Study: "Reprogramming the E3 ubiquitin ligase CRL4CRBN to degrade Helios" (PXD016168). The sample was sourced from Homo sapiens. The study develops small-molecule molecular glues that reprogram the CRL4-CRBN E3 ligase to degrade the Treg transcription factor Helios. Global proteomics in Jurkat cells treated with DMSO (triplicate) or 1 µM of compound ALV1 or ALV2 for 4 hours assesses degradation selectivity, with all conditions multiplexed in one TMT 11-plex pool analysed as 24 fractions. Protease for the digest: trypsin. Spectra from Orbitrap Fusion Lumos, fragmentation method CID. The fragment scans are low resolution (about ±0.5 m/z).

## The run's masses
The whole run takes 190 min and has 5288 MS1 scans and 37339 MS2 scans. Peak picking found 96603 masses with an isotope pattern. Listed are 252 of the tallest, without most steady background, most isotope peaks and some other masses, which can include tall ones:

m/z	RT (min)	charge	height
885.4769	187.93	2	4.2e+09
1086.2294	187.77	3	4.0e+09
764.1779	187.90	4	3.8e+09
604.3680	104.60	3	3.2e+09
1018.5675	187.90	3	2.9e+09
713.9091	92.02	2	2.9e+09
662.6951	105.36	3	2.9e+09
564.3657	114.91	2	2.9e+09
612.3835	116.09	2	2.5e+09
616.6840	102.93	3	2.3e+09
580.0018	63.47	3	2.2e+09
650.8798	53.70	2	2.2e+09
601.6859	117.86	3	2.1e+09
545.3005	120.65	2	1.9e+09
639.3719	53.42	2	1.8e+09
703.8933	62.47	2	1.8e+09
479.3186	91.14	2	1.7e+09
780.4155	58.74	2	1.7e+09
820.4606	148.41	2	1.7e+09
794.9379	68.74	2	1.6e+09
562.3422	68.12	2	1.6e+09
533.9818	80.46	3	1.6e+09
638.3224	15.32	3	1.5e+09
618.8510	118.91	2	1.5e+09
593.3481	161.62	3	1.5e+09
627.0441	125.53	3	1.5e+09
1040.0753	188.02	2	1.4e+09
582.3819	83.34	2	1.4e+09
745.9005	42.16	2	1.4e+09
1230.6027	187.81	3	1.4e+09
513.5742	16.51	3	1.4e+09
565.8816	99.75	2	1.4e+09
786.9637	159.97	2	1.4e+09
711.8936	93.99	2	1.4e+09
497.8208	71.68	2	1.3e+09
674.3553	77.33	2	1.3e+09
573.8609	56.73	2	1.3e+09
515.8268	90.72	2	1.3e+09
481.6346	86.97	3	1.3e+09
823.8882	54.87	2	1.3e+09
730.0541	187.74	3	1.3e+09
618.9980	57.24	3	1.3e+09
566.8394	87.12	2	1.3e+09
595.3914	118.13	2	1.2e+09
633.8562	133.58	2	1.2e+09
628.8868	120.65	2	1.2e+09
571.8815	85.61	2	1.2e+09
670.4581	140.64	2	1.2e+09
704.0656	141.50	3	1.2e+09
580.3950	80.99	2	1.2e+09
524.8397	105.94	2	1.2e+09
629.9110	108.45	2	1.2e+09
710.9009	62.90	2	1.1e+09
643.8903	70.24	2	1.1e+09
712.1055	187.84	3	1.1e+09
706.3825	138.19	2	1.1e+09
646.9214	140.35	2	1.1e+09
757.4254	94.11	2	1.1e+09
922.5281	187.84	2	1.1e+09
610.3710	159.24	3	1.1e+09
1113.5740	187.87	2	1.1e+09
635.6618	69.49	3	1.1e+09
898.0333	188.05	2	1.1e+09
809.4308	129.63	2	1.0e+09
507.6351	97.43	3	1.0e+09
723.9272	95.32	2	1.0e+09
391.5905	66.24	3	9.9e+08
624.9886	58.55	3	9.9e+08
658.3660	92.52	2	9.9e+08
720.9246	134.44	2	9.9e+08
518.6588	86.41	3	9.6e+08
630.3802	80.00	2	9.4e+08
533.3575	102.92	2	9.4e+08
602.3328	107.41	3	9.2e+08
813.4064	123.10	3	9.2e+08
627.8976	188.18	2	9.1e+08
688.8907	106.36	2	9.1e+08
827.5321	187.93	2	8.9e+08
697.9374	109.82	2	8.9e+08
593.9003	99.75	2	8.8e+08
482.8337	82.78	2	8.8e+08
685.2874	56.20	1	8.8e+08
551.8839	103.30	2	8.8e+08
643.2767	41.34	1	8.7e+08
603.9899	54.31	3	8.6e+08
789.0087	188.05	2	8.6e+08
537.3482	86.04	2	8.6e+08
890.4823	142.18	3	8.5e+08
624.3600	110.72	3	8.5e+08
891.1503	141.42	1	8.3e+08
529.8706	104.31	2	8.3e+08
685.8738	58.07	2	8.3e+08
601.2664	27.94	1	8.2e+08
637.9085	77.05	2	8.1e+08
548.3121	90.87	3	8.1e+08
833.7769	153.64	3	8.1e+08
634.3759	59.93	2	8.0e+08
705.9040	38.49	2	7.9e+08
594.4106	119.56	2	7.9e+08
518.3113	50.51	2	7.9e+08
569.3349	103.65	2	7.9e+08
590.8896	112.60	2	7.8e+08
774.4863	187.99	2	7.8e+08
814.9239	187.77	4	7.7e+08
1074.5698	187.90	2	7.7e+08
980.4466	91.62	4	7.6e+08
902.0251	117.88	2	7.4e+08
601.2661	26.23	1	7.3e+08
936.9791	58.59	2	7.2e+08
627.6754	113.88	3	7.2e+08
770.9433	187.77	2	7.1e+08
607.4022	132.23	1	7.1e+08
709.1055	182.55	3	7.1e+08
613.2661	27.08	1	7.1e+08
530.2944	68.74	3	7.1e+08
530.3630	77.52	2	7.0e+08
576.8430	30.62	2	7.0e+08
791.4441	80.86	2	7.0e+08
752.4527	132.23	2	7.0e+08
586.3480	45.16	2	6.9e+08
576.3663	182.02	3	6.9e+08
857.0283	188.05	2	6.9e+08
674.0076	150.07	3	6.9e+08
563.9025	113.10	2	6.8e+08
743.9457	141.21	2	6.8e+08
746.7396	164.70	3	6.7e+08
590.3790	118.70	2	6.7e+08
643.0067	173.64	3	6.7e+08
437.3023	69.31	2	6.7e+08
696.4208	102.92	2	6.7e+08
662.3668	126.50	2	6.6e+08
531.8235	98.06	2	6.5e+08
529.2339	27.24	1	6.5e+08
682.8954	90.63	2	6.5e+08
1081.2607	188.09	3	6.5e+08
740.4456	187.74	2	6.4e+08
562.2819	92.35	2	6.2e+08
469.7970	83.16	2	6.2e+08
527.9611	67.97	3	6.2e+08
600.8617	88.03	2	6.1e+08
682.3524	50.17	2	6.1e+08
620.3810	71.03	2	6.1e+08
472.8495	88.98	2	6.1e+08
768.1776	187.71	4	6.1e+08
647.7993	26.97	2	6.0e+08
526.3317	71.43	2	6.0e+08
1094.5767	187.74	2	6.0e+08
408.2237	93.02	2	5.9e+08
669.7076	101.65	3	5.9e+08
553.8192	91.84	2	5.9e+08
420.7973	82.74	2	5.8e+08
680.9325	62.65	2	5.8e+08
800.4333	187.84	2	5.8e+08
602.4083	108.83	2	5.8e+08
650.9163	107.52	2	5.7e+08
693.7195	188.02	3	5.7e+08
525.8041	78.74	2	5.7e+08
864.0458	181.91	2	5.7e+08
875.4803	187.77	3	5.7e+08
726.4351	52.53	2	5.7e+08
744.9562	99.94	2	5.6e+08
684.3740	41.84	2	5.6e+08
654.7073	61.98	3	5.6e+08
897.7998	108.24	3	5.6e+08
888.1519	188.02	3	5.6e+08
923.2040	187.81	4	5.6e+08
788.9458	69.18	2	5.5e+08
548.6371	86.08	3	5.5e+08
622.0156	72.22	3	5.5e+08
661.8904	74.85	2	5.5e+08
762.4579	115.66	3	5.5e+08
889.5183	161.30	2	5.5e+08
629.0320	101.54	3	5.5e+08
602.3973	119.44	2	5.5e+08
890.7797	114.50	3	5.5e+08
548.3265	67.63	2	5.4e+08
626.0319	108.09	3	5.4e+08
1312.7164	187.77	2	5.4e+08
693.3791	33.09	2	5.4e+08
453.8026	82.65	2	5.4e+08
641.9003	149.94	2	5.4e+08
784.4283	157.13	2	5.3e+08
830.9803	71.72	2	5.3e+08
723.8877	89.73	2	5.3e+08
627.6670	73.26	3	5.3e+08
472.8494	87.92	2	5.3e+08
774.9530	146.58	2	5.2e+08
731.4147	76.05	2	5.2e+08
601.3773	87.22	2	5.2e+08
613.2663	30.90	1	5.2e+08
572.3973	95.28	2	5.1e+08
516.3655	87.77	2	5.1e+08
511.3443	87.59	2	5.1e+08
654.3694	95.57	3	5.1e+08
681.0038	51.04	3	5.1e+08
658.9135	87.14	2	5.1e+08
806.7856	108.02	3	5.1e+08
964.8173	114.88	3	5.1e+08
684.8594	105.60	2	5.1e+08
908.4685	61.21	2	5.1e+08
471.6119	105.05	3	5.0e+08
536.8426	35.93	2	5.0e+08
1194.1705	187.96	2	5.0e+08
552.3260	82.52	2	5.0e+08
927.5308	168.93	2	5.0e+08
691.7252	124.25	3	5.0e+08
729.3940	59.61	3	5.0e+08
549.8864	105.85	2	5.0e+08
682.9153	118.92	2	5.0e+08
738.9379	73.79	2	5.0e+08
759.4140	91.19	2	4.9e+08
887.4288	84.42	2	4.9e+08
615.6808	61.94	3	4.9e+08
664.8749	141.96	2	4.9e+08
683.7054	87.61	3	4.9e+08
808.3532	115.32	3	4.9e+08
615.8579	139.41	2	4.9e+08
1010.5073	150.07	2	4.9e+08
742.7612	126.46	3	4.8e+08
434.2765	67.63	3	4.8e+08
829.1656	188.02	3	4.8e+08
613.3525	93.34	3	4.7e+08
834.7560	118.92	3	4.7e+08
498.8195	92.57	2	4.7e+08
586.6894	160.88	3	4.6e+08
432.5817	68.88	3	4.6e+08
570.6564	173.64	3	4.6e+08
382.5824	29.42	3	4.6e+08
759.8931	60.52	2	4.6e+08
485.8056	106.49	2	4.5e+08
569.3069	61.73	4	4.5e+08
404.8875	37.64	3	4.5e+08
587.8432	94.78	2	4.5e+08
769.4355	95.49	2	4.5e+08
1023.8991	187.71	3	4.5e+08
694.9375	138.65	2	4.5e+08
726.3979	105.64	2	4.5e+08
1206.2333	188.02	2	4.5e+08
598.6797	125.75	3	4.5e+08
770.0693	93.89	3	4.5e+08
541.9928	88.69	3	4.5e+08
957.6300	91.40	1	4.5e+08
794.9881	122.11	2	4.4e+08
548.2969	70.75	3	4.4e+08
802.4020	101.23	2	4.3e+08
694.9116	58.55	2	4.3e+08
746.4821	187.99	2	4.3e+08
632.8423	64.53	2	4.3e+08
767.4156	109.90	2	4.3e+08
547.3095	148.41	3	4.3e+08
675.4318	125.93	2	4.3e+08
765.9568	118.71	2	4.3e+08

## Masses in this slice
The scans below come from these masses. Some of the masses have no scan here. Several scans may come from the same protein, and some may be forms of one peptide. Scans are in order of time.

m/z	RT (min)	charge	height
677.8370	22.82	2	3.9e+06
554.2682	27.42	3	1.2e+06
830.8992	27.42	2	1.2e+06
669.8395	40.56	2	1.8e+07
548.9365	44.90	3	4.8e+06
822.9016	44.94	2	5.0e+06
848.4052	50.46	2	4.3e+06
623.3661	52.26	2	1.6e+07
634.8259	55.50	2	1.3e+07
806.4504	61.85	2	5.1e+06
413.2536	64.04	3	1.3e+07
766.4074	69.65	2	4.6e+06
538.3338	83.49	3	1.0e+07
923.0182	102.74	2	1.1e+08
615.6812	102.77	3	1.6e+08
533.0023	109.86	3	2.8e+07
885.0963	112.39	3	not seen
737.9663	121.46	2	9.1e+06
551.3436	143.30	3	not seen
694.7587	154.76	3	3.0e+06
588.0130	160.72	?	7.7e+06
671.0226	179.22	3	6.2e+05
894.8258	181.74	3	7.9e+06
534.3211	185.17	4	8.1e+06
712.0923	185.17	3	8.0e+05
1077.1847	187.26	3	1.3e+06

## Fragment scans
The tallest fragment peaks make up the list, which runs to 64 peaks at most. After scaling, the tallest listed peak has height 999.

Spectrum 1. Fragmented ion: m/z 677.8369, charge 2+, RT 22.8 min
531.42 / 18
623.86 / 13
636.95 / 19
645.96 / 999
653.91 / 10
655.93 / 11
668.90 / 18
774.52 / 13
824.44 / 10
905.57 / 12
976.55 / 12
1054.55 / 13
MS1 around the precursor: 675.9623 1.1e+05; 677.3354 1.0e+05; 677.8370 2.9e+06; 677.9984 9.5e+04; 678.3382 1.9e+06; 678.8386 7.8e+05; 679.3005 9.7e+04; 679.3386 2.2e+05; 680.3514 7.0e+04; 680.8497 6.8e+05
ID: (tmt)-ATEATAMAM(ox)GR (highly likely, 90%)
Interpreted peaks: 531.42 (b3); 774.52 (b6); 905.57 (b7); 976.55 (b8)

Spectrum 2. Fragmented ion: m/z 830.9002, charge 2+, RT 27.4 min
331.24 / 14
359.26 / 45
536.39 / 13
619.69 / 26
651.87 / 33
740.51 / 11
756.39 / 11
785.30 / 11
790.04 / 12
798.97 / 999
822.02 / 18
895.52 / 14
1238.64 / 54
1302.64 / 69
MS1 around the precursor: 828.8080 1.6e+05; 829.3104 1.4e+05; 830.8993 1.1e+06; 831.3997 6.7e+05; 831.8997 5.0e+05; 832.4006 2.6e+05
ID: (tmt)-EPYM(ox)C(cam)AQC(cam)K(tmt) (highly likely, 90%)
Interpreted peaks: 331.24 (a1); 359.26 (b1); 536.39 (y2); 651.87 (y8++); 895.52 (y5); 1302.64 (y8)

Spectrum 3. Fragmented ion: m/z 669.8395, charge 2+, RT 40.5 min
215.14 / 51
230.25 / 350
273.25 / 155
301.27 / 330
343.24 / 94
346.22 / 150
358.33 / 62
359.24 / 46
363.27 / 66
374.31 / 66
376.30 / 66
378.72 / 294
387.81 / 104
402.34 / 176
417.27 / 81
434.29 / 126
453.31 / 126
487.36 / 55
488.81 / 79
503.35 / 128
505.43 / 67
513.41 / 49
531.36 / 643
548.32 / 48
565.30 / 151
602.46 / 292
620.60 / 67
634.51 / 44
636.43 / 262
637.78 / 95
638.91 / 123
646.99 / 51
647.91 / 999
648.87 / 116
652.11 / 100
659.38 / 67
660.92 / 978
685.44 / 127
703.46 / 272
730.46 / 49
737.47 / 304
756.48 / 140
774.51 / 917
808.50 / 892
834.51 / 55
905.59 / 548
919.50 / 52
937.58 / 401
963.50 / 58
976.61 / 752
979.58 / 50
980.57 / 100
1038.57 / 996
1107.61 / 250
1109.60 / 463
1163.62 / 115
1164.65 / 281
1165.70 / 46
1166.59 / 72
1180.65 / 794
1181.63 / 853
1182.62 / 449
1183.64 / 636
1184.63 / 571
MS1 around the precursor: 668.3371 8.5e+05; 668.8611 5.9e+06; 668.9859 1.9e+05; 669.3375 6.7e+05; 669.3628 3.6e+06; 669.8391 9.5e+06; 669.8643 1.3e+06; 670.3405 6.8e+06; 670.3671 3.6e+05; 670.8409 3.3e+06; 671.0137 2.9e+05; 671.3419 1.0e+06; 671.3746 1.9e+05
Against scan 1, the neutral mass is about 15.99 Da lighter. Recurring here: scan 1's b3, b6, b7 and b8.
ID: (tmt)-ATEATAMAMGR (almost certain, 99%)
Interpreted peaks: 215.14 (y2-NH3); 273.25 (a1); 301.27 (b1); 346.22 (y3-NH3); 363.27 (y3); 374.31 (a2); 402.34 (b2); 417.27 (y4-NH3); 434.29 (y4); 503.35 (a3); 513.41 (b3-H2O); 531.36 (b3); 548.32 (y5-NH3); 565.30 (y5); 602.46 (b4); 636.43 (y6); 660.92 (parent-H2O++); 685.44 (b5-H2O); 703.46 (b5); 737.47 (y7); 756.48 (b6-H2O); 774.51 (b6); 808.50 (y8); 905.59 (b7); 919.50 (y9-H2O); 937.58 (y9); 976.61 (b8); 1038.57 (y10); 1107.61 (b9); 1164.65 (b10); 1165.70 (b10 isotope)

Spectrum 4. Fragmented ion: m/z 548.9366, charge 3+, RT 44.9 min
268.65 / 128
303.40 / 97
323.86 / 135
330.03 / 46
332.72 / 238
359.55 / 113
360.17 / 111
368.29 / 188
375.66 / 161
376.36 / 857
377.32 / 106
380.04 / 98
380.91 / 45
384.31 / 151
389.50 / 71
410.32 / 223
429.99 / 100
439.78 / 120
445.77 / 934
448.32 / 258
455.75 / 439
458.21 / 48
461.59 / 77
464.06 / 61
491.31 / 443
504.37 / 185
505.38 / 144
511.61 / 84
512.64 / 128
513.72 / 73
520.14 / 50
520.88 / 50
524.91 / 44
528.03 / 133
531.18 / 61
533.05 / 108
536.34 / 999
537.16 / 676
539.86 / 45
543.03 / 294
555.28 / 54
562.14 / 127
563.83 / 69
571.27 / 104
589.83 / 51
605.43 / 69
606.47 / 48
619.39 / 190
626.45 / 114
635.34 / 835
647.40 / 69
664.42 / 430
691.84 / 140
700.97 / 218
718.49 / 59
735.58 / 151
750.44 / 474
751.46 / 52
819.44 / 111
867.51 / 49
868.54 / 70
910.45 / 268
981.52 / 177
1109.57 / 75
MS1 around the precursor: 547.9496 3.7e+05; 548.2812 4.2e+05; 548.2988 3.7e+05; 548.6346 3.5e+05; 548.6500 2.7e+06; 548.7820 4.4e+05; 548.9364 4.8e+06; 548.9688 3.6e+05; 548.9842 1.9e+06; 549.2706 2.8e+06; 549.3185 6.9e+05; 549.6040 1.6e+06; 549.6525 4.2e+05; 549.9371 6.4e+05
ID: (tmt)-EPYMC(cam)AQC(cam)K(tmt) (almost certain, 99%)
Interpreted peaks: 332.72 (y3++); 368.29 (y4++); 375.66 (b4++); 376.36 (y1); 377.32 (y1 isotope); 448.32 (y5++); 455.75 (b5++); 491.31 (b6++); 536.34 (y2); 543.03 (parent-H2O+++); 555.28 (b7++); 619.39 (b3); 626.45 (b8-H2O++); 635.34 (b8++); 647.40 (y3-NH3); 664.42 (y3); 718.49 (y4-NH3); 735.58 (y4); 750.44 (b4); 751.46 (b4 isotope); 910.45 (b5); 981.52 (b6); 1109.57 (b7)

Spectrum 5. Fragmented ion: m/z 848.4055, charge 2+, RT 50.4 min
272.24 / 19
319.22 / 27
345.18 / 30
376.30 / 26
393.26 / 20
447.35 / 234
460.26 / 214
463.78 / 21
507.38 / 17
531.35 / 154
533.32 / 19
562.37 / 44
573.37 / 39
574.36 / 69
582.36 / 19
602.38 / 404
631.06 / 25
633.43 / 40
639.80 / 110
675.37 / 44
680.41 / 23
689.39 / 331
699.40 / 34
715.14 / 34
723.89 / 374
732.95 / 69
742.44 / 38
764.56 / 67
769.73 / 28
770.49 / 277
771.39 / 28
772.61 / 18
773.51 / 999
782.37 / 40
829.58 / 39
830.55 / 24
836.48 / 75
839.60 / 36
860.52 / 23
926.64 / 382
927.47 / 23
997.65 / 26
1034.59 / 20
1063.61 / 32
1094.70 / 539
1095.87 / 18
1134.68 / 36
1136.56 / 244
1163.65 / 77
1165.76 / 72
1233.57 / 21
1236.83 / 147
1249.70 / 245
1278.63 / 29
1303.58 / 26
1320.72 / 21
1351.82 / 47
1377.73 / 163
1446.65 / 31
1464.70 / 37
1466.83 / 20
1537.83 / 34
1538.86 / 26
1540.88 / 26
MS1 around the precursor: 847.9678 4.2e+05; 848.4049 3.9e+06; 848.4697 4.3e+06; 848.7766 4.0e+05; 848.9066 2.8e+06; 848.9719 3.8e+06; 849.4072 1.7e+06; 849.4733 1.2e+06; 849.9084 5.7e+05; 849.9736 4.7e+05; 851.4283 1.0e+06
ID: (tmt)-YNTGGNPTEDVSVN (highly likely, 90%)
Interpreted peaks: 319.22 (y3); 393.26 (b1); 507.38 (b2); 533.32 (y5); 836.48 (b6); 839.60 (parent-H2O++); 860.52 (y8); 1034.59 (b8); 1163.65 (b9); 1278.63 (b10); 1303.58 (y13); 1377.73 (b11); 1446.65 (b12-H2O); 1464.70 (b12)

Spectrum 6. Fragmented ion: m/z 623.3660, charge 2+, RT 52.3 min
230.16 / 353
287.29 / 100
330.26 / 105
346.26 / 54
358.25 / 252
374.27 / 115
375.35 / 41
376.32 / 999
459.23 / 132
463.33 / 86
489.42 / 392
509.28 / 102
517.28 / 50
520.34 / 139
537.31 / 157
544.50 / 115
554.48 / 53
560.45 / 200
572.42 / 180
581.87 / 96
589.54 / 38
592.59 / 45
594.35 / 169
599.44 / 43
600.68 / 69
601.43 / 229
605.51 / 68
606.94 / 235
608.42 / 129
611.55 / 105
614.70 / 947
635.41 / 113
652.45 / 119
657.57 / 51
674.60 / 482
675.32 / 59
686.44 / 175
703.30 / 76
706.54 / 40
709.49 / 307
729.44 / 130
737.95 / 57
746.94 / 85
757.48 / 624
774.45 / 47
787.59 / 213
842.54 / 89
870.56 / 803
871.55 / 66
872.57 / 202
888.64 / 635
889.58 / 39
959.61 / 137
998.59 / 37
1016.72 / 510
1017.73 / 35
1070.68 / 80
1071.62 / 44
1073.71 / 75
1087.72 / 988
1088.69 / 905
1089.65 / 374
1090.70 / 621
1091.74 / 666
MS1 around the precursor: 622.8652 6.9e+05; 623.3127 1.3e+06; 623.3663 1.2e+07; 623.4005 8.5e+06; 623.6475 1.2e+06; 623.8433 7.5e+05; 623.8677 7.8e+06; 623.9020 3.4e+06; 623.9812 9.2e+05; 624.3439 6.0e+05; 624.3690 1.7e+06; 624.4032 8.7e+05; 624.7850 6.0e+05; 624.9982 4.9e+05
ID: (tmt)-GSYGYIK(tmt) (almost certain, 99%)
Interpreted peaks: 287.29 (b1); 346.26 (a2); 358.25 (y1-H2O); 374.27 (b2); 375.35 (b2 isotope); 376.32 (y1); 489.42 (y2); 509.28 (a3); 520.34 (b3-NH3); 537.31 (b3); 594.35 (b4); 614.70 (parent-H2O++); 635.41 (y3-NH3); 652.45 (y3); 709.49 (y4); 729.44 (a5); 757.48 (b5); 842.54 (a6); 870.56 (b6); 871.55 (b6 isotope); 872.57 (y5); 959.61 (y6)

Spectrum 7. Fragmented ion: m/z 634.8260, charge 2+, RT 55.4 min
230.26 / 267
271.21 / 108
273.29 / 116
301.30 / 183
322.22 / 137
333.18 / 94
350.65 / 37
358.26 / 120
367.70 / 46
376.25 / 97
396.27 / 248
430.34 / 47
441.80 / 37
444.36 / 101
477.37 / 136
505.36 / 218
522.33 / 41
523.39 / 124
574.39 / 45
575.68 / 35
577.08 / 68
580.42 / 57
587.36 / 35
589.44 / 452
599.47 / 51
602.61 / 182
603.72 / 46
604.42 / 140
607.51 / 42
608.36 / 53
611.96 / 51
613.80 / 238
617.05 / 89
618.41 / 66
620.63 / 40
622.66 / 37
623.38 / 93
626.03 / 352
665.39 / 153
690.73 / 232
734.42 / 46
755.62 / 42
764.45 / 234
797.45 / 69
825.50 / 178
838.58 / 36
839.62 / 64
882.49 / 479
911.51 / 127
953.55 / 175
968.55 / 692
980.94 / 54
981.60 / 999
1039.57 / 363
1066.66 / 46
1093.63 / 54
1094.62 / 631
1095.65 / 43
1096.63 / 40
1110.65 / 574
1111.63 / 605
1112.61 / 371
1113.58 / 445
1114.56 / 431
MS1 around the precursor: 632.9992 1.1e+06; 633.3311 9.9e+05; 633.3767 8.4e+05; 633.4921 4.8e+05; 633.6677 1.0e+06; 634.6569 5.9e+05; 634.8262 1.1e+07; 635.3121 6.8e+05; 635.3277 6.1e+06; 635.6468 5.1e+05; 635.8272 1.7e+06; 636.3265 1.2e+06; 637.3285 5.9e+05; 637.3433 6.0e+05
ID: (tmt)-AGFC(cam)C(cam)GVIR (almost certain, 99%)
Interpreted peaks: 271.21 (y2-NH3); 273.29 (a1); 301.30 (b1); 358.26 (b2); 444.36 (y4); 477.37 (a3); 505.36 (b3); 587.36 (y5-NH3); 604.42 (y5); 626.03 (parent-H2O++); 665.39 (b4); 764.45 (y6); 797.45 (a5); 825.50 (b5); 882.49 (b6); 911.51 (y7); 953.55 (a7); 968.55 (y8); 981.60 (b7); 1066.66 (a8); 1094.62 (b8); 1095.65 (b8 isotope)

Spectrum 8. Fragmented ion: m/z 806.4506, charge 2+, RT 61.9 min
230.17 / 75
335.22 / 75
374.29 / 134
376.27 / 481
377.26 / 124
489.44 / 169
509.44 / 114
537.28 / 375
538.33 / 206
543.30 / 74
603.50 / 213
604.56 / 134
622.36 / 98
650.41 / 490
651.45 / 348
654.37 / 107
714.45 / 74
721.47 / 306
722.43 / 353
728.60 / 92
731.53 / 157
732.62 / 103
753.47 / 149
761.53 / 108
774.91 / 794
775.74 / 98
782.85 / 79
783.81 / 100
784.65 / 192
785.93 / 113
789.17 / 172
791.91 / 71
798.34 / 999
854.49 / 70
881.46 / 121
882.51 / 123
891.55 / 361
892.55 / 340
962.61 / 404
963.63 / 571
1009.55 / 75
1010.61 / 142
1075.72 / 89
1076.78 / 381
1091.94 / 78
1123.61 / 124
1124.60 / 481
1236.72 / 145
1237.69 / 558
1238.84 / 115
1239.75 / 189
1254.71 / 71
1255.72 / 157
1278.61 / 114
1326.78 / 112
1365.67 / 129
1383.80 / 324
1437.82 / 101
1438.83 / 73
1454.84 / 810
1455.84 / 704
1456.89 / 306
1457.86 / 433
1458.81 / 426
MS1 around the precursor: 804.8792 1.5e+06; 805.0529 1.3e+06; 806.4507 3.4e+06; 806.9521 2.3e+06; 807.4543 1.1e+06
ID: (tmt)-GSYLAC(cam)QNIK(tmt) (almost certain, 99%)
Interpreted peaks: 374.29 (b2); 376.27 (y1); 377.26 (y1 isotope); 489.44 (y2); 509.44 (a3); 537.28 (b3); 603.50 (y3); 622.36 (a4); 650.41 (b4); 654.37 (y9-H2O++); 714.45 (y4-NH3); 721.47 (b5); 731.53 (y4); 798.34 (parent-NH3++); 881.46 (b6); 891.55 (y5); 962.61 (y6); 1009.55 (b7); 1075.72 (y7); 1123.61 (b8); 1236.72 (b9)

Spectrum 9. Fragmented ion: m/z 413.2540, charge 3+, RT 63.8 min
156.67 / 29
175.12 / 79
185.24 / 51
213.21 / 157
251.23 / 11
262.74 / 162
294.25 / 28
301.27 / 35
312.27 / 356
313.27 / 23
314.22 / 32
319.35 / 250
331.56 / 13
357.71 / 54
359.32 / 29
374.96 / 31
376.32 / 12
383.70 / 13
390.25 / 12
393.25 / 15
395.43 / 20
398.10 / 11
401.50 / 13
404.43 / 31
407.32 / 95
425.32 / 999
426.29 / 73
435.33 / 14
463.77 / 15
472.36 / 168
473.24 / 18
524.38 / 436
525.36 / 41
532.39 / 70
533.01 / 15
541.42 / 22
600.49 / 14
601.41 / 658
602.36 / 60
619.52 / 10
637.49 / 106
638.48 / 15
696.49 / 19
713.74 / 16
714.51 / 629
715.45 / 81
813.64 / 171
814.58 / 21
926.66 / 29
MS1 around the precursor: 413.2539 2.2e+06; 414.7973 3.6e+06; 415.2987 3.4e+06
ID: (tmt)-EIELVIHR (almost certain, 99%)
Interpreted peaks: 156.67 (y2++); 175.12 (y1); 213.21 (y3++ or y5+++); 262.74 (y4++); 301.27 (b3++); 312.27 (y2); 319.35 (y5++); 357.71 (b4++); 359.32 (b1); 374.96 (y6-H2O++); 425.32 (y3); 426.29 (y3 isotope); 472.36 (b2); 473.24 (b2 isotope); 524.38 (y4); 525.36 (y4 isotope); 532.39 (b7++); 601.41 (b3); 602.36 (b3 isotope); 637.49 (y5); 638.48 (y5 isotope); 714.51 (b4); 715.45 (b4 isotope); 813.64 (b5); 814.58 (b5 isotope); 926.66 (b6)

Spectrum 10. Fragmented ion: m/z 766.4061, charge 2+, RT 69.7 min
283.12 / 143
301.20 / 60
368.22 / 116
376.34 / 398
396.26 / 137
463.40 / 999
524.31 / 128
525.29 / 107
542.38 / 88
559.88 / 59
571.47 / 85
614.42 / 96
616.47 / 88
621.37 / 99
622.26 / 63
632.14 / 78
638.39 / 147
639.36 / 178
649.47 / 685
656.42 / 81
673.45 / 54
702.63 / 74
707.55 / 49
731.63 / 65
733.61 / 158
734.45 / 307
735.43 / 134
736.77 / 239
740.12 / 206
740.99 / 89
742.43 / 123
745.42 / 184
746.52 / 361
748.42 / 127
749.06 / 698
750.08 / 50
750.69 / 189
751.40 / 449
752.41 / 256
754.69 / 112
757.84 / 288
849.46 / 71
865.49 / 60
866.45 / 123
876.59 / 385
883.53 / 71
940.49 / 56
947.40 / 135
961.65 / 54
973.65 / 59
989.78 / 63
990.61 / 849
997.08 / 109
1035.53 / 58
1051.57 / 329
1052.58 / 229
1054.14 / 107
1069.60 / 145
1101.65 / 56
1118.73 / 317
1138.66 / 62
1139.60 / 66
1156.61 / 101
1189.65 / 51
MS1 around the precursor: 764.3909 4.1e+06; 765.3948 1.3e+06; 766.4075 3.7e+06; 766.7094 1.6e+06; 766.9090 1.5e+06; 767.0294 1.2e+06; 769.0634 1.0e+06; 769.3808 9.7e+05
ID: EGNLQNLNWSK(tmt) (almost certain, 99%)
Interpreted peaks: 283.12 (b3-H2O); 301.20 (b3); 376.34 (y1); 396.26 (b4-H2O); 463.40 (y2); 524.31 (b5-H2O); 542.38 (b5); 559.88 (y7++); 616.47 (y8++); 638.39 (b6-H2O); 639.36 (b6-NH3); 649.47 (y3); 656.42 (b6); 673.45 (y9++); 745.42 (y4-H2O); 746.52 (y4-NH3); 751.40 (b7-H2O); 865.49 (b8-H2O); 866.45 (b8-NH3); 876.59 (y5); 883.53 (b8); 973.65 (y6-NH3); 990.61 (y6); 1051.57 (b9-H2O); 1069.60 (b9); 1101.65 (y7-NH3); 1118.73 (y7); 1138.66 (b10-H2O); 1139.60 (b10-NH3); 1156.61 (b10)

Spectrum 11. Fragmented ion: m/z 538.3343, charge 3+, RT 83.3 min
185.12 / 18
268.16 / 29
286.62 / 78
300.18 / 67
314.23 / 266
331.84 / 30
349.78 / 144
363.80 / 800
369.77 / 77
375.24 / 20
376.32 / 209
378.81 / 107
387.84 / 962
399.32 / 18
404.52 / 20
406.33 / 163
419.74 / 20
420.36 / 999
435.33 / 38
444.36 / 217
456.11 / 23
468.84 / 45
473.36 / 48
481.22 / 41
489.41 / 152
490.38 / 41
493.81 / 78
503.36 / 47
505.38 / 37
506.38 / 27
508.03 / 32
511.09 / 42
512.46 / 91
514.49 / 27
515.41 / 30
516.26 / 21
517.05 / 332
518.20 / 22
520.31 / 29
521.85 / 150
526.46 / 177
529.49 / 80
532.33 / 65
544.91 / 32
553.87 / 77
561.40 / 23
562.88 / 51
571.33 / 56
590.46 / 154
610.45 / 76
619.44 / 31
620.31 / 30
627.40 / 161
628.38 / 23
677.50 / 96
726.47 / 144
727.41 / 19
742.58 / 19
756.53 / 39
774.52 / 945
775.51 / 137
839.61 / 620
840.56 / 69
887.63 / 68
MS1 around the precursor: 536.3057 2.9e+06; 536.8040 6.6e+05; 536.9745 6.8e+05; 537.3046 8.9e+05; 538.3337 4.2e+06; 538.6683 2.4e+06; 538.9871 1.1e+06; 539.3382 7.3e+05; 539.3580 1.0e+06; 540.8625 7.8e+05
ID: (tmt)-M(ox)LHVLPSTIK(tmt) (almost certain, 99%)
Interpreted peaks: 314.23 (b3++); 363.80 (b4++); 376.32 (y1); 378.81 (y5-H2O++); 387.84 (y5++); 420.36 (b5++); 444.36 (y6++); 468.84 (b6++); 489.41 (y2); 493.81 (y7++); 512.46 (b7++); 590.46 (y3); 627.40 (b3); 628.38 (b3 isotope); 677.50 (y4); 726.47 (b4); 727.41 (b4 isotope); 756.53 (y5-H2O); 774.52 (y5); 775.51 (y5 isotope); 839.61 (b5); 840.56 (b5 isotope); 887.63 (y6)

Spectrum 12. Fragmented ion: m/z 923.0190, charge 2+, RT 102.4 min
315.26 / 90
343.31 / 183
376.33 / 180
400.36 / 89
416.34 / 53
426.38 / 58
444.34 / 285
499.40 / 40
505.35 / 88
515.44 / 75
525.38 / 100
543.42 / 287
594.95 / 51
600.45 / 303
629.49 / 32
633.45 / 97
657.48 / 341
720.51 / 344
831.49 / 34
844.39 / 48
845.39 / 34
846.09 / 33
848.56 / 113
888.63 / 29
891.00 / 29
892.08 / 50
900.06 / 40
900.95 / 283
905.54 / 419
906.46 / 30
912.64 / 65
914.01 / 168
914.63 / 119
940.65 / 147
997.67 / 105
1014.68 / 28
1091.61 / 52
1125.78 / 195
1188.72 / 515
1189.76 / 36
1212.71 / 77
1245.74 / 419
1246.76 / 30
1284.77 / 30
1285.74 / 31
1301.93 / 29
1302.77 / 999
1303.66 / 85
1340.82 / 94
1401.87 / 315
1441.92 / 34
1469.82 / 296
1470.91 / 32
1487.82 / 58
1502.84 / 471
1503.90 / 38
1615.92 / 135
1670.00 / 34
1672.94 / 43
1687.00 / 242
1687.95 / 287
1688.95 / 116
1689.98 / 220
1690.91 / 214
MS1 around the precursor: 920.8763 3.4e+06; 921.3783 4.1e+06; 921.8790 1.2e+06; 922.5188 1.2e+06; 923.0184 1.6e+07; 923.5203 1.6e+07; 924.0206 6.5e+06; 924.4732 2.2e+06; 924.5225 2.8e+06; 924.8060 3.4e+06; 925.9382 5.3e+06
ID: (tmt)-LTVGGPWGQSQEK(tmt) (almost certain, 99%)
Interpreted peaks: 315.26 (a1); 343.31 (b1); 376.33 (y1); 416.34 (a2); 426.38 (b2-H2O); 444.34 (b2); 505.35 (y2); 515.44 (a3); 525.38 (b3-H2O); 543.42 (b3); 594.95 (y8++); 600.45 (b4); 629.49 (a5); 633.45 (y3); 657.48 (b5); 720.51 (y4); 831.49 (y5-NH3); 848.56 (y5); 888.63 (y6-NH3); 905.54 (y6); 906.46 (y6 isotope); 912.64 (a7); 914.01 (parent-H2O++); 940.65 (b7); 997.67 (b8); 1091.61 (y7); 1125.78 (b9); 1188.72 (y8); 1189.76 (y8 isotope); 1212.71 (b10); 1245.74 (y9); 1246.76 (y9 isotope); 1284.77 (y10-H2O); 1285.74 (y10-NH3); 1302.77 (y10); 1303.66 (y10 isotope); 1340.82 (b11); 1401.87 (y11); 1441.92 (a12); 1469.82 (b12); 1470.91 (b12 isotope); 1502.84 (y12); 1503.90 (y12 isotope)

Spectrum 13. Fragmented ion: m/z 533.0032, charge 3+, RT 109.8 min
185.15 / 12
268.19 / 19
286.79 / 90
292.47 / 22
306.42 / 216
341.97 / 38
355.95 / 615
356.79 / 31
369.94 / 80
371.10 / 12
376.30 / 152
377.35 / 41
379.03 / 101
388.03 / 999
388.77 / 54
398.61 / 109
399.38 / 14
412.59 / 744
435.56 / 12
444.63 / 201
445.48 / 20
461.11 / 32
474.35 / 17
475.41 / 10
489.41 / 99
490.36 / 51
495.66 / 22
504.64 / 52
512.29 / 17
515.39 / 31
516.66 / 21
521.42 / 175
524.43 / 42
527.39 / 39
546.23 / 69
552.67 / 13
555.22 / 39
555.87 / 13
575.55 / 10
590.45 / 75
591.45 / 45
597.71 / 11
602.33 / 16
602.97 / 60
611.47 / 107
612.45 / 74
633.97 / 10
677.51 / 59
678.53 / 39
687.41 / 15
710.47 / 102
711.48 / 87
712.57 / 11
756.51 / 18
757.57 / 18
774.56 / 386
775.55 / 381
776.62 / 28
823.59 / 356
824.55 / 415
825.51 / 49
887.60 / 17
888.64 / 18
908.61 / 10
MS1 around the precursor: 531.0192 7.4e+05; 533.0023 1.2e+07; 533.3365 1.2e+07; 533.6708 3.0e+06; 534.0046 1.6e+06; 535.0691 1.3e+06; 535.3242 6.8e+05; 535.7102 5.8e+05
Against scan 11, the neutral mass is about 15.99 Da lighter. Shared peaks include that scan's y1, y2, y3, y4, y5, y5++, y6 and y6++. Moved by the same mass, divided by the ion's charge: that scan's b3++ to 306.42, b4 to 710.47, b4++ to 355.95, b5 to 823.59, b5++ to 412.59.
ID: (tmt)-MLHVLPSTIK(tmt) (almost certain, 99%)
Interpreted peaks: 306.42 (b3++); 355.95 (b4++); 376.30 (y1); 377.35 (y1 isotope); 379.03 (y5-H2O++); 388.03 (y5++); 412.59 (b5++); 444.63 (y6++); 489.41 (y2); 590.45 (y3); 611.47 (b3 or b9++); 677.51 (y4); 710.47 (b4); 774.56 (y5); 823.59 (b5); 887.60 (y6)

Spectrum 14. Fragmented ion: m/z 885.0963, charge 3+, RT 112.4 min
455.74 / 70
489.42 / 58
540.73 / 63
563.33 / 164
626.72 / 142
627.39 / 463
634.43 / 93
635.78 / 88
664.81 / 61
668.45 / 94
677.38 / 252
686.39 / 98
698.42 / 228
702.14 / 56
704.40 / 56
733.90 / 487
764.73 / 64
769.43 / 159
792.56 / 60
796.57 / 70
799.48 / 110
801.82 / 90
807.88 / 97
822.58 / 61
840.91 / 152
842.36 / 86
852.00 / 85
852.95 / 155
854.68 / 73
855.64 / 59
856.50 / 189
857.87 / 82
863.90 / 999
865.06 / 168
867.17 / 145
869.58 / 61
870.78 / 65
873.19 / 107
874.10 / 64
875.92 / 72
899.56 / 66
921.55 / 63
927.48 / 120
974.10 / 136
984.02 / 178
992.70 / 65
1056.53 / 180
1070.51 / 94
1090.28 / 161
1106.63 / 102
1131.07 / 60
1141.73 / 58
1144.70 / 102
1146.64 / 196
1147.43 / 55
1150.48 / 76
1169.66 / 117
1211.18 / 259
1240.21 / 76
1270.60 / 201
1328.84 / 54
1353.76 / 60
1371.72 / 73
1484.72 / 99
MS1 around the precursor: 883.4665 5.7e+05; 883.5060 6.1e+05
ID: (tmt)-M(ox)TGGGFGGC(cam)TVTLLEASAAPHAM(ox)R (almost certain, 99%)
Interpreted peaks: 627.39 (y5); 677.38 (b12-H2O++); 686.39 (b12++); 698.42 (y6); 733.90 (b13-H2O++); 769.43 (y7); 792.56 (y15++); 796.57 (b6); 799.48 (b14++); 856.50 (y8); 863.90 (b15++); 899.56 (b16++); 927.48 (y9); 1056.53 (y10); 1070.51 (b9); 1131.07 (b21++); 1169.66 (y11); 1240.21 (b23++); 1270.60 (b11); 1353.76 (b12-H2O); 1371.72 (b12); 1484.72 (b13)

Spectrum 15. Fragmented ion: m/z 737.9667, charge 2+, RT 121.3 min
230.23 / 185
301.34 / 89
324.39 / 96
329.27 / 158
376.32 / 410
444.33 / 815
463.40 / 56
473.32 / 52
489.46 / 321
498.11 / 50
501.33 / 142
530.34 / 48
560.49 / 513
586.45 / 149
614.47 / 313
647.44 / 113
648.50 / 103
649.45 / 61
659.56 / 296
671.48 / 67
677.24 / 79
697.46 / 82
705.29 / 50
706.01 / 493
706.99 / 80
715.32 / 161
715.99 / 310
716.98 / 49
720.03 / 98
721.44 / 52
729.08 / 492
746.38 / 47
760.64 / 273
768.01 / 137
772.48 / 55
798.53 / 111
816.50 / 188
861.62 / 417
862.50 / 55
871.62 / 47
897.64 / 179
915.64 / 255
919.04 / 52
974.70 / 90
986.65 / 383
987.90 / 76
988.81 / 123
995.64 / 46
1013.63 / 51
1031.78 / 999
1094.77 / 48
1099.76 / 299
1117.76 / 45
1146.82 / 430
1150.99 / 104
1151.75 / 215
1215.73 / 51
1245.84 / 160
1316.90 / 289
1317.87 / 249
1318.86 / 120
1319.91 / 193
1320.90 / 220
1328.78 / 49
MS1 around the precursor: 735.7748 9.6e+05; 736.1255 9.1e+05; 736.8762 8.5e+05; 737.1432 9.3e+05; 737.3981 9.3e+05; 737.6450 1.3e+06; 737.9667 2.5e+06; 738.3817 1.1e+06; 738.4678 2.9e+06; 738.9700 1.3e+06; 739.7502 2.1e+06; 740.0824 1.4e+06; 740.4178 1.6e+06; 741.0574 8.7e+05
ID: (tmt)-VN(deam)GLTTVALK(tmt) (almost certain, 99%)
Interpreted peaks: 301.34 (a1); 329.27 (b1); 376.32 (y1); 444.33 (b2); 473.32 (a3); 489.46 (y2); 501.33 (b3); 560.49 (y3); 586.45 (a4); 614.47 (b4); 659.56 (y4); 697.46 (b5-H2O); 729.08 (parent-H2O++); 760.64 (y5); 798.53 (b6-H2O); 816.50 (b6); 861.62 (y6); 862.50 (y6 isotope); 897.64 (b7-H2O); 915.64 (b7); 974.70 (y7); 986.65 (b8); 1013.63 (y8-H2O); 1031.78 (y8); 1099.76 (b9); 1146.82 (y9)

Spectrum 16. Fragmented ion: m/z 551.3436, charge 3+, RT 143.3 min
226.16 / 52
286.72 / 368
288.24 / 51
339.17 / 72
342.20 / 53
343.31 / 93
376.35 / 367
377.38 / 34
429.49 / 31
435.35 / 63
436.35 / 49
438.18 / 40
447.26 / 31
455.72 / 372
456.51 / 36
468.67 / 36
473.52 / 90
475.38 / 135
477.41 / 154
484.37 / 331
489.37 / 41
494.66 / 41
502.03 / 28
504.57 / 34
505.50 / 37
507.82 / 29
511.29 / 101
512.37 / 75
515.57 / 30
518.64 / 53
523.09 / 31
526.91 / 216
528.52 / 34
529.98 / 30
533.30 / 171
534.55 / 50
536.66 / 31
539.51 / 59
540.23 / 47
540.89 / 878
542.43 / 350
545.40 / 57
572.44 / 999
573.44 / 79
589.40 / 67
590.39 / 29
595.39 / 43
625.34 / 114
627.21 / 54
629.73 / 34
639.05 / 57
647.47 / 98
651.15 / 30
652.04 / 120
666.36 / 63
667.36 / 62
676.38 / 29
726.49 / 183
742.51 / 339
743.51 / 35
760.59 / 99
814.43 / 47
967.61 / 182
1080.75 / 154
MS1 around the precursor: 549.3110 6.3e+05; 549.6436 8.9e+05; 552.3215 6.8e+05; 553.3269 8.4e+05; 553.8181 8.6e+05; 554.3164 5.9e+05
ID: (tmt)-LNN(deam)GIPQIPVK(tmt) (highly likely, 85%); alternatively (tmt)-LN(deam)NGIPQIPVK(tmt) (less likely, 10%)
Interpreted peaks for the first candidate: 286.72 (y3++ or b3++); 343.31 (b1); 376.35 (y1); 377.38 (y1 isotope); 455.72 (y6++); 475.38 (y2); 484.37 (b7++); 540.89 (y8++ or b8++); 572.44 (y3); 573.44 (y3 isotope); 639.05 (b10++); 742.51 (b5); 743.51 (b5 isotope); 967.61 (b7); 1080.75 (y8 or b8)

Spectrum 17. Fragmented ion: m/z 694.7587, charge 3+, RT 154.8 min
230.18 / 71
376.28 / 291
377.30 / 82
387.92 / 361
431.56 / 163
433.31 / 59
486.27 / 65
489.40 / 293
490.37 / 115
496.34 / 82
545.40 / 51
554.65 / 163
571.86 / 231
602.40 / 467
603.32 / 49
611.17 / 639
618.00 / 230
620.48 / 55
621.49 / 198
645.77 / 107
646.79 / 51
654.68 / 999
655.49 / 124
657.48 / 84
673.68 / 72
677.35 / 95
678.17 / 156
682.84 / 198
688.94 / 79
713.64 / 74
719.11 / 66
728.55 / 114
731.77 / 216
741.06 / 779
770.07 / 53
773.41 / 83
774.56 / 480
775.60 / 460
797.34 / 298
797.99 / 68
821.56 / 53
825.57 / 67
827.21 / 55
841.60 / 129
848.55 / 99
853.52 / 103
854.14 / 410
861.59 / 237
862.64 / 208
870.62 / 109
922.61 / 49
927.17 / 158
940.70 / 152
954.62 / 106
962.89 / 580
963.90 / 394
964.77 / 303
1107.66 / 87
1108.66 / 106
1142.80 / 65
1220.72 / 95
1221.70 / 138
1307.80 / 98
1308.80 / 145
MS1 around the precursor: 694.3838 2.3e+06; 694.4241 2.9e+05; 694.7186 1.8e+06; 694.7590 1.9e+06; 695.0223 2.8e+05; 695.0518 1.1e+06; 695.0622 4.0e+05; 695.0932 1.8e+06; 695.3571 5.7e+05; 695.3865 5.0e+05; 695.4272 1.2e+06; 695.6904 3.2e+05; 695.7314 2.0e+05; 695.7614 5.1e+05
ID: (tmt)-WK(tmt)SFTLSRIQ(deam)K(tmt) (about even, 50%); alternatively (tmt)-WK(tmt)SFTLSR(cit)IQK(tmt) (less likely, 20%)
Interpreted peaks for the first candidate: 376.28 (y1); 377.30 (y1 isotope); 602.40 (b6-H2O++); 688.94 (parent-H2O+++); 773.41 (b2); 774.56 (y4); 854.14 (b10++); 861.59 (y5); 1108.66 (b5); 1221.70 (b6); 1308.80 (b7)

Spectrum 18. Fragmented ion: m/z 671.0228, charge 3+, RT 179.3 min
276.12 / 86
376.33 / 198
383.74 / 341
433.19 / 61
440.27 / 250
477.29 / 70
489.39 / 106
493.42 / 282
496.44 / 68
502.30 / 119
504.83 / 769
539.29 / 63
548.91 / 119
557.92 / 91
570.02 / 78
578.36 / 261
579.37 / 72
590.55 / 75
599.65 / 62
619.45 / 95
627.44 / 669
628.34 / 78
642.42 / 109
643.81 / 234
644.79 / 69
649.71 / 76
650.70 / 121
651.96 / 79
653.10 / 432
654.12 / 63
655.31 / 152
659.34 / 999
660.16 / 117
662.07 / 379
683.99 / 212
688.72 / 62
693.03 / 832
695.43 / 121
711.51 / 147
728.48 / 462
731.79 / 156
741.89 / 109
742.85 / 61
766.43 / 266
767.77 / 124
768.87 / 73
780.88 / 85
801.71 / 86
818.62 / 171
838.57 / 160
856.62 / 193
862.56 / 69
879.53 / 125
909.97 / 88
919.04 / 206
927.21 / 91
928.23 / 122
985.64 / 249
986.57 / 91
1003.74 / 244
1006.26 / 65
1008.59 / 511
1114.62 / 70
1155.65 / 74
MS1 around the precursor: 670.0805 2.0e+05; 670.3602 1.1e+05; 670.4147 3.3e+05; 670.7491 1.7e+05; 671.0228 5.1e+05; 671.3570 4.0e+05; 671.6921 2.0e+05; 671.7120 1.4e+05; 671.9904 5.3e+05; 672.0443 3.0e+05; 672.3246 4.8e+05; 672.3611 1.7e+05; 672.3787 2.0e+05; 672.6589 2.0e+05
ID: (tmt)-FQNM(ox)LEFQTPELLR (almost certain, 99%)
Interpreted peaks: 383.74 (b4++); 477.29 (a2); 493.42 (y8-H2O++); 502.30 (y8++); 504.83 (b6++); 557.92 (y9-H2O++); 578.36 (b7++); 619.45 (b3); 627.44 (y5); 628.34 (y5 isotope); 642.42 (b8++); 683.99 (b9-H2O++); 693.03 (b9++); 728.48 (y6); 766.43 (b4); 838.57 (y7-H2O); 856.62 (y7); 879.53 (b5); 909.97 (b13-H2O++); 919.04 (b13++); 985.64 (y8-H2O); 986.57 (y8-H2O isotope); 1003.74 (y8); 1008.59 (b6); 1114.62 (y9-H2O); 1155.65 (b7)

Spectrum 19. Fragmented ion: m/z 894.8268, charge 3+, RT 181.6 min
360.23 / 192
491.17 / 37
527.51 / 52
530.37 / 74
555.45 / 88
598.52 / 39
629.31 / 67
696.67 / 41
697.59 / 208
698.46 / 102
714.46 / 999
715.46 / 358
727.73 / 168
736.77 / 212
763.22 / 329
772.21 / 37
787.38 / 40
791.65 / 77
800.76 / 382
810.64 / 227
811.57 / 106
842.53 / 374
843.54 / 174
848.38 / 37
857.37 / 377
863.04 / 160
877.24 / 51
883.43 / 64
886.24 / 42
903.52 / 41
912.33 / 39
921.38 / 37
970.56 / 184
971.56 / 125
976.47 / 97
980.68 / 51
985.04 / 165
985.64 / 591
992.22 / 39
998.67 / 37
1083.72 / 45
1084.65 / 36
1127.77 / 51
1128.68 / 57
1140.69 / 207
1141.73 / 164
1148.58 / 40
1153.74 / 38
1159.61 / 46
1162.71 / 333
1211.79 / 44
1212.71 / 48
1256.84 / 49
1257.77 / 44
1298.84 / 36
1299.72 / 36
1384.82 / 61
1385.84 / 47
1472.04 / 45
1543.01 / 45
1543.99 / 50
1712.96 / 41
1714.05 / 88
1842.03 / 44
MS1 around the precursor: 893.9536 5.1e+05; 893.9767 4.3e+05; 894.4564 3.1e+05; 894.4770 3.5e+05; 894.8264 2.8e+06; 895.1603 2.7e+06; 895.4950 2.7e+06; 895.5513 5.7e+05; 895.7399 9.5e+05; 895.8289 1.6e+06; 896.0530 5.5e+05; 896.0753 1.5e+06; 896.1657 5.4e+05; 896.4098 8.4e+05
ID: (tmt)-AIIAVLSTEEQSAGLQQPSGIGQR (almost certain, 99%)
Interpreted peaks: 360.23 (y3); 527.51 (b3); 530.37 (y5); 598.52 (b4); 697.59 (b5); 698.46 (b5 isotope); 714.46 (y7); 715.46 (y7 isotope); 727.73 (b12-H2O++); 736.77 (b12++); 763.22 (b13-H2O++); 772.21 (b13++); 791.65 (b14-H2O++); 800.76 (b14++); 810.64 (b6); 811.57 (b6 isotope); 842.53 (y8); 843.54 (y8 isotope); 857.37 (b15++); 970.56 (y9); 971.56 (y9 isotope); 976.47 (b17-H2O++ or b17-NH3++); 980.68 (b8-H2O); 998.67 (b8); 1083.72 (y10); 1084.65 (y10 isotope); 1127.77 (b9); 1140.69 (y11); 1141.73 (y11 isotope); 1211.79 (y12); 1256.84 (b10); 1257.77 (b10 isotope); 1298.84 (y13); 1299.72 (y13 isotope); 1384.82 (b11); 1385.84 (b11 isotope); 1543.01 (b13); 1543.99 (b13 isotope); 1712.96 (b15)

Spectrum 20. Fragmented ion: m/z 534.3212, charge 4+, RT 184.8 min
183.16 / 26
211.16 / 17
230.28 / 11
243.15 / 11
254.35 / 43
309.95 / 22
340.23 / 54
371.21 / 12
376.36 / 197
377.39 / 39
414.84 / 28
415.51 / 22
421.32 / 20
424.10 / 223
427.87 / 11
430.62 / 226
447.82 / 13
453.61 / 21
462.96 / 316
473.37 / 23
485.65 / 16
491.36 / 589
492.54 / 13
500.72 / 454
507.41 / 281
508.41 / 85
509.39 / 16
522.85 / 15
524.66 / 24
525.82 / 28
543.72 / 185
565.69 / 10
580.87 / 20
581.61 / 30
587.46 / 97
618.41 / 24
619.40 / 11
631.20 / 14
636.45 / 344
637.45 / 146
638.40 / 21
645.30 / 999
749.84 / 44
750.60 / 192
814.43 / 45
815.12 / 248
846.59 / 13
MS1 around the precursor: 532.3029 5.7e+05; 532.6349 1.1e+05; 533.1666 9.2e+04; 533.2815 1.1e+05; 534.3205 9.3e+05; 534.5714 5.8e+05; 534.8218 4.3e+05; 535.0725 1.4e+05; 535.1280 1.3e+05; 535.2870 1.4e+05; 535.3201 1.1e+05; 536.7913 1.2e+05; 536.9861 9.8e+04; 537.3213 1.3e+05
ID: (tmt)-FGILHLHLQPLEMK(tmt) (almost certain, 99%)
Interpreted peaks: 254.35 (y2++); 376.36 (y1); 424.10 (y5++); 430.62 (b9+++); 462.96 (b10+++); 500.72 (b11+++); 507.41 (y2); 508.41 (y2 isotope); 543.72 (b12+++); 618.41 (y3-H2O); 619.40 (y3-H2O isotope); 636.45 (y3); 637.45 (y3 isotope); 645.30 (b9++); 814.43 (b12++)

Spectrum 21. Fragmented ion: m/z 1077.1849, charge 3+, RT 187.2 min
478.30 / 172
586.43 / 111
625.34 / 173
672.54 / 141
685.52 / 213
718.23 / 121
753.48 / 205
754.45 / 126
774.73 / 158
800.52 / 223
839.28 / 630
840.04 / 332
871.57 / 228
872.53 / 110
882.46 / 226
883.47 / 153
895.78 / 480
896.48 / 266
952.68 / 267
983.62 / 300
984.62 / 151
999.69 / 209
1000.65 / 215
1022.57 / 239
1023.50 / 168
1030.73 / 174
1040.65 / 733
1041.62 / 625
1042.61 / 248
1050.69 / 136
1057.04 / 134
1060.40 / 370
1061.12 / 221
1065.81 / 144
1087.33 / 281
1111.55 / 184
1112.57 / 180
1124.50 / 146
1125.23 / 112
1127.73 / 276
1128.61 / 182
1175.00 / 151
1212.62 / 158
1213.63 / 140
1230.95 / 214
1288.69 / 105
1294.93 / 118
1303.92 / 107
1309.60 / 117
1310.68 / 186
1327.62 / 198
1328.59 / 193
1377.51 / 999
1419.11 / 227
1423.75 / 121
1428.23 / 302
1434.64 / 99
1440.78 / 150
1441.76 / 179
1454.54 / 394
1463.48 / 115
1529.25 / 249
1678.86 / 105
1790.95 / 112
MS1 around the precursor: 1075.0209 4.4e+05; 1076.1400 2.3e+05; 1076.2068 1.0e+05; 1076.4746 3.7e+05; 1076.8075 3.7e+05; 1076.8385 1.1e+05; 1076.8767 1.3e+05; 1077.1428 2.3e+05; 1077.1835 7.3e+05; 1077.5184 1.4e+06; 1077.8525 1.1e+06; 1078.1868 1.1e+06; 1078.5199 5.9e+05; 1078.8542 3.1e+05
ID: (tmt)-QVEVDAQQC(cam)M(ox)LEILDTAGTEQFTAMR (almost certain, 99%)
Interpreted peaks: 478.30 (y4); 586.43 (b3); 625.34 (y5); 685.52 (b4); 753.48 (y6); 754.45 (y6 isotope); 800.52 (b5); 839.28 (b12++); 871.57 (b6); 872.53 (b6 isotope); 882.46 (y7); 883.47 (y7 isotope); 895.78 (b13++); 983.62 (y8); 984.62 (y8 isotope); 999.69 (b7); 1000.65 (b15-H2O++); 1022.57 (y9-H2O); 1023.50 (y9-H2O isotope); 1040.65 (y9); 1060.40 (b16++); 1111.55 (y10); 1127.73 (b8); 1128.61 (b8 isotope); 1175.00 (b19++); 1212.62 (y11); 1213.63 (y11 isotope); 1310.68 (y12-NH3); 1327.62 (y12); 1328.59 (y12 isotope); 1423.75 (y13-NH3); 1434.64 (b10); 1440.78 (y13)

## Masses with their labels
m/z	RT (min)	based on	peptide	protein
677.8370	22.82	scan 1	(tmt)-ATEATAMAM(ox)GR	GATAD2A
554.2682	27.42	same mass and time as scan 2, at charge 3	(tmt)-EPYM(ox)C(cam)AQC(cam)K(tmt)	GATAD2A
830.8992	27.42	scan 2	(tmt)-EPYM(ox)C(cam)AQC(cam)K(tmt)	GATAD2A
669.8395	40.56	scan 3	(tmt)-ATEATAMAMGR	GATAD2A
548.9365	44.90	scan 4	(tmt)-EPYMC(cam)AQC(cam)K(tmt)	GATAD2A
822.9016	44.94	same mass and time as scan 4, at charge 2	(tmt)-EPYMC(cam)AQC(cam)K(tmt)	GATAD2A
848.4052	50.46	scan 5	(tmt)-YNTGGNPTEDVSVN	FYB1
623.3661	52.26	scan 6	(tmt)-GSYGYIK(tmt)	FYB1
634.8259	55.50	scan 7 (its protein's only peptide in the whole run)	(tmt)-AGFC(cam)C(cam)GVIR	LRWD1 (rests on one peptide)
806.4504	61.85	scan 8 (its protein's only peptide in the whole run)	(tmt)-GSYLAC(cam)QNIK(tmt)	MTHFSD (rests on one peptide)
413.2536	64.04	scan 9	(tmt)-EIELVIHR	CEP131
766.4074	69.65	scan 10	EGNLQNLNWSK(tmt)	TMEM131L
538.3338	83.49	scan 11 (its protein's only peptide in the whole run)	(tmt)-M(ox)LHVLPSTIK(tmt)	RBM19 (rests on one peptide)
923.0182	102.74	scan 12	(tmt)-LTVGGPWGQSQEK(tmt)	FYB1
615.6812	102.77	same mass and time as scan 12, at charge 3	(tmt)-LTVGGPWGQSQEK(tmt)	FYB1
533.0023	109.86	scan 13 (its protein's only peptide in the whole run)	(tmt)-MLHVLPSTIK(tmt)	RBM19 (rests on one peptide)
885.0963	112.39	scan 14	(tmt)-M(ox)TGGGFGGC(cam)TVTLLEASAAPHAM(ox)R	GALK1
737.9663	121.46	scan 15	(tmt)-VN(deam)GLTTVALK(tmt)	GATAD2A
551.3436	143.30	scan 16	(tmt)-LNN(deam)GIPQIPVK(tmt) (site uncertain)	YTHDC2
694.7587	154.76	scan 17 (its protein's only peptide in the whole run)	(tmt)-WK(tmt)SFTLSRIQ(deam)K(tmt) (uncertain)	LAMA2, if the peptide is right (rests on one peptide)
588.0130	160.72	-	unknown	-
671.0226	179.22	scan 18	(tmt)-FQNM(ox)LEFQTPELLR	YTHDC2
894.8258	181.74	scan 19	(tmt)-AIIAVLSTEEQSAGLQQPSGIGQR	YTHDC2
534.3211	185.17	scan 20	(tmt)-FGILHLHLQPLEMK(tmt)	TMEM131L
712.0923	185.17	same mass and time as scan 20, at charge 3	(tmt)-FGILHLHLQPLEMK(tmt)	TMEM131L
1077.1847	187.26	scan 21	(tmt)-QVEVDAQQC(cam)M(ox)LEILDTAGTEQFTAMR	RAP1B (or a close relative)

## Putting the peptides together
- Scans 1, 2, 3, 4 and 15: 3 peptides of Transcriptional repressor p66-alpha (GATAD2A, Q86YP4). These scans cover residues 63-73, 117-126 and 413-421 of its 633 residues.
- Scans 5, 6 and 12: 3 peptides of FYN-binding protein 1 (FYB1, O15117). These scans cover residues 4-17, 320-332 and 557-563 of its 783 residues.
- Scans 10 and 20: 2 peptides of Transmembrane protein 131-like (TMEM131L, A2VDJ0). These scans cover residues 673-686 and 1203-1213 of its 1609 residues.
- Scans 16, 18 and 19: 3 peptides of 3'-5' RNA helicase YTHDC2 (YTHDC2, Q9H6S0). These scans cover residues 170-180, 757-770 and 1155-1178 of its 1430 residues.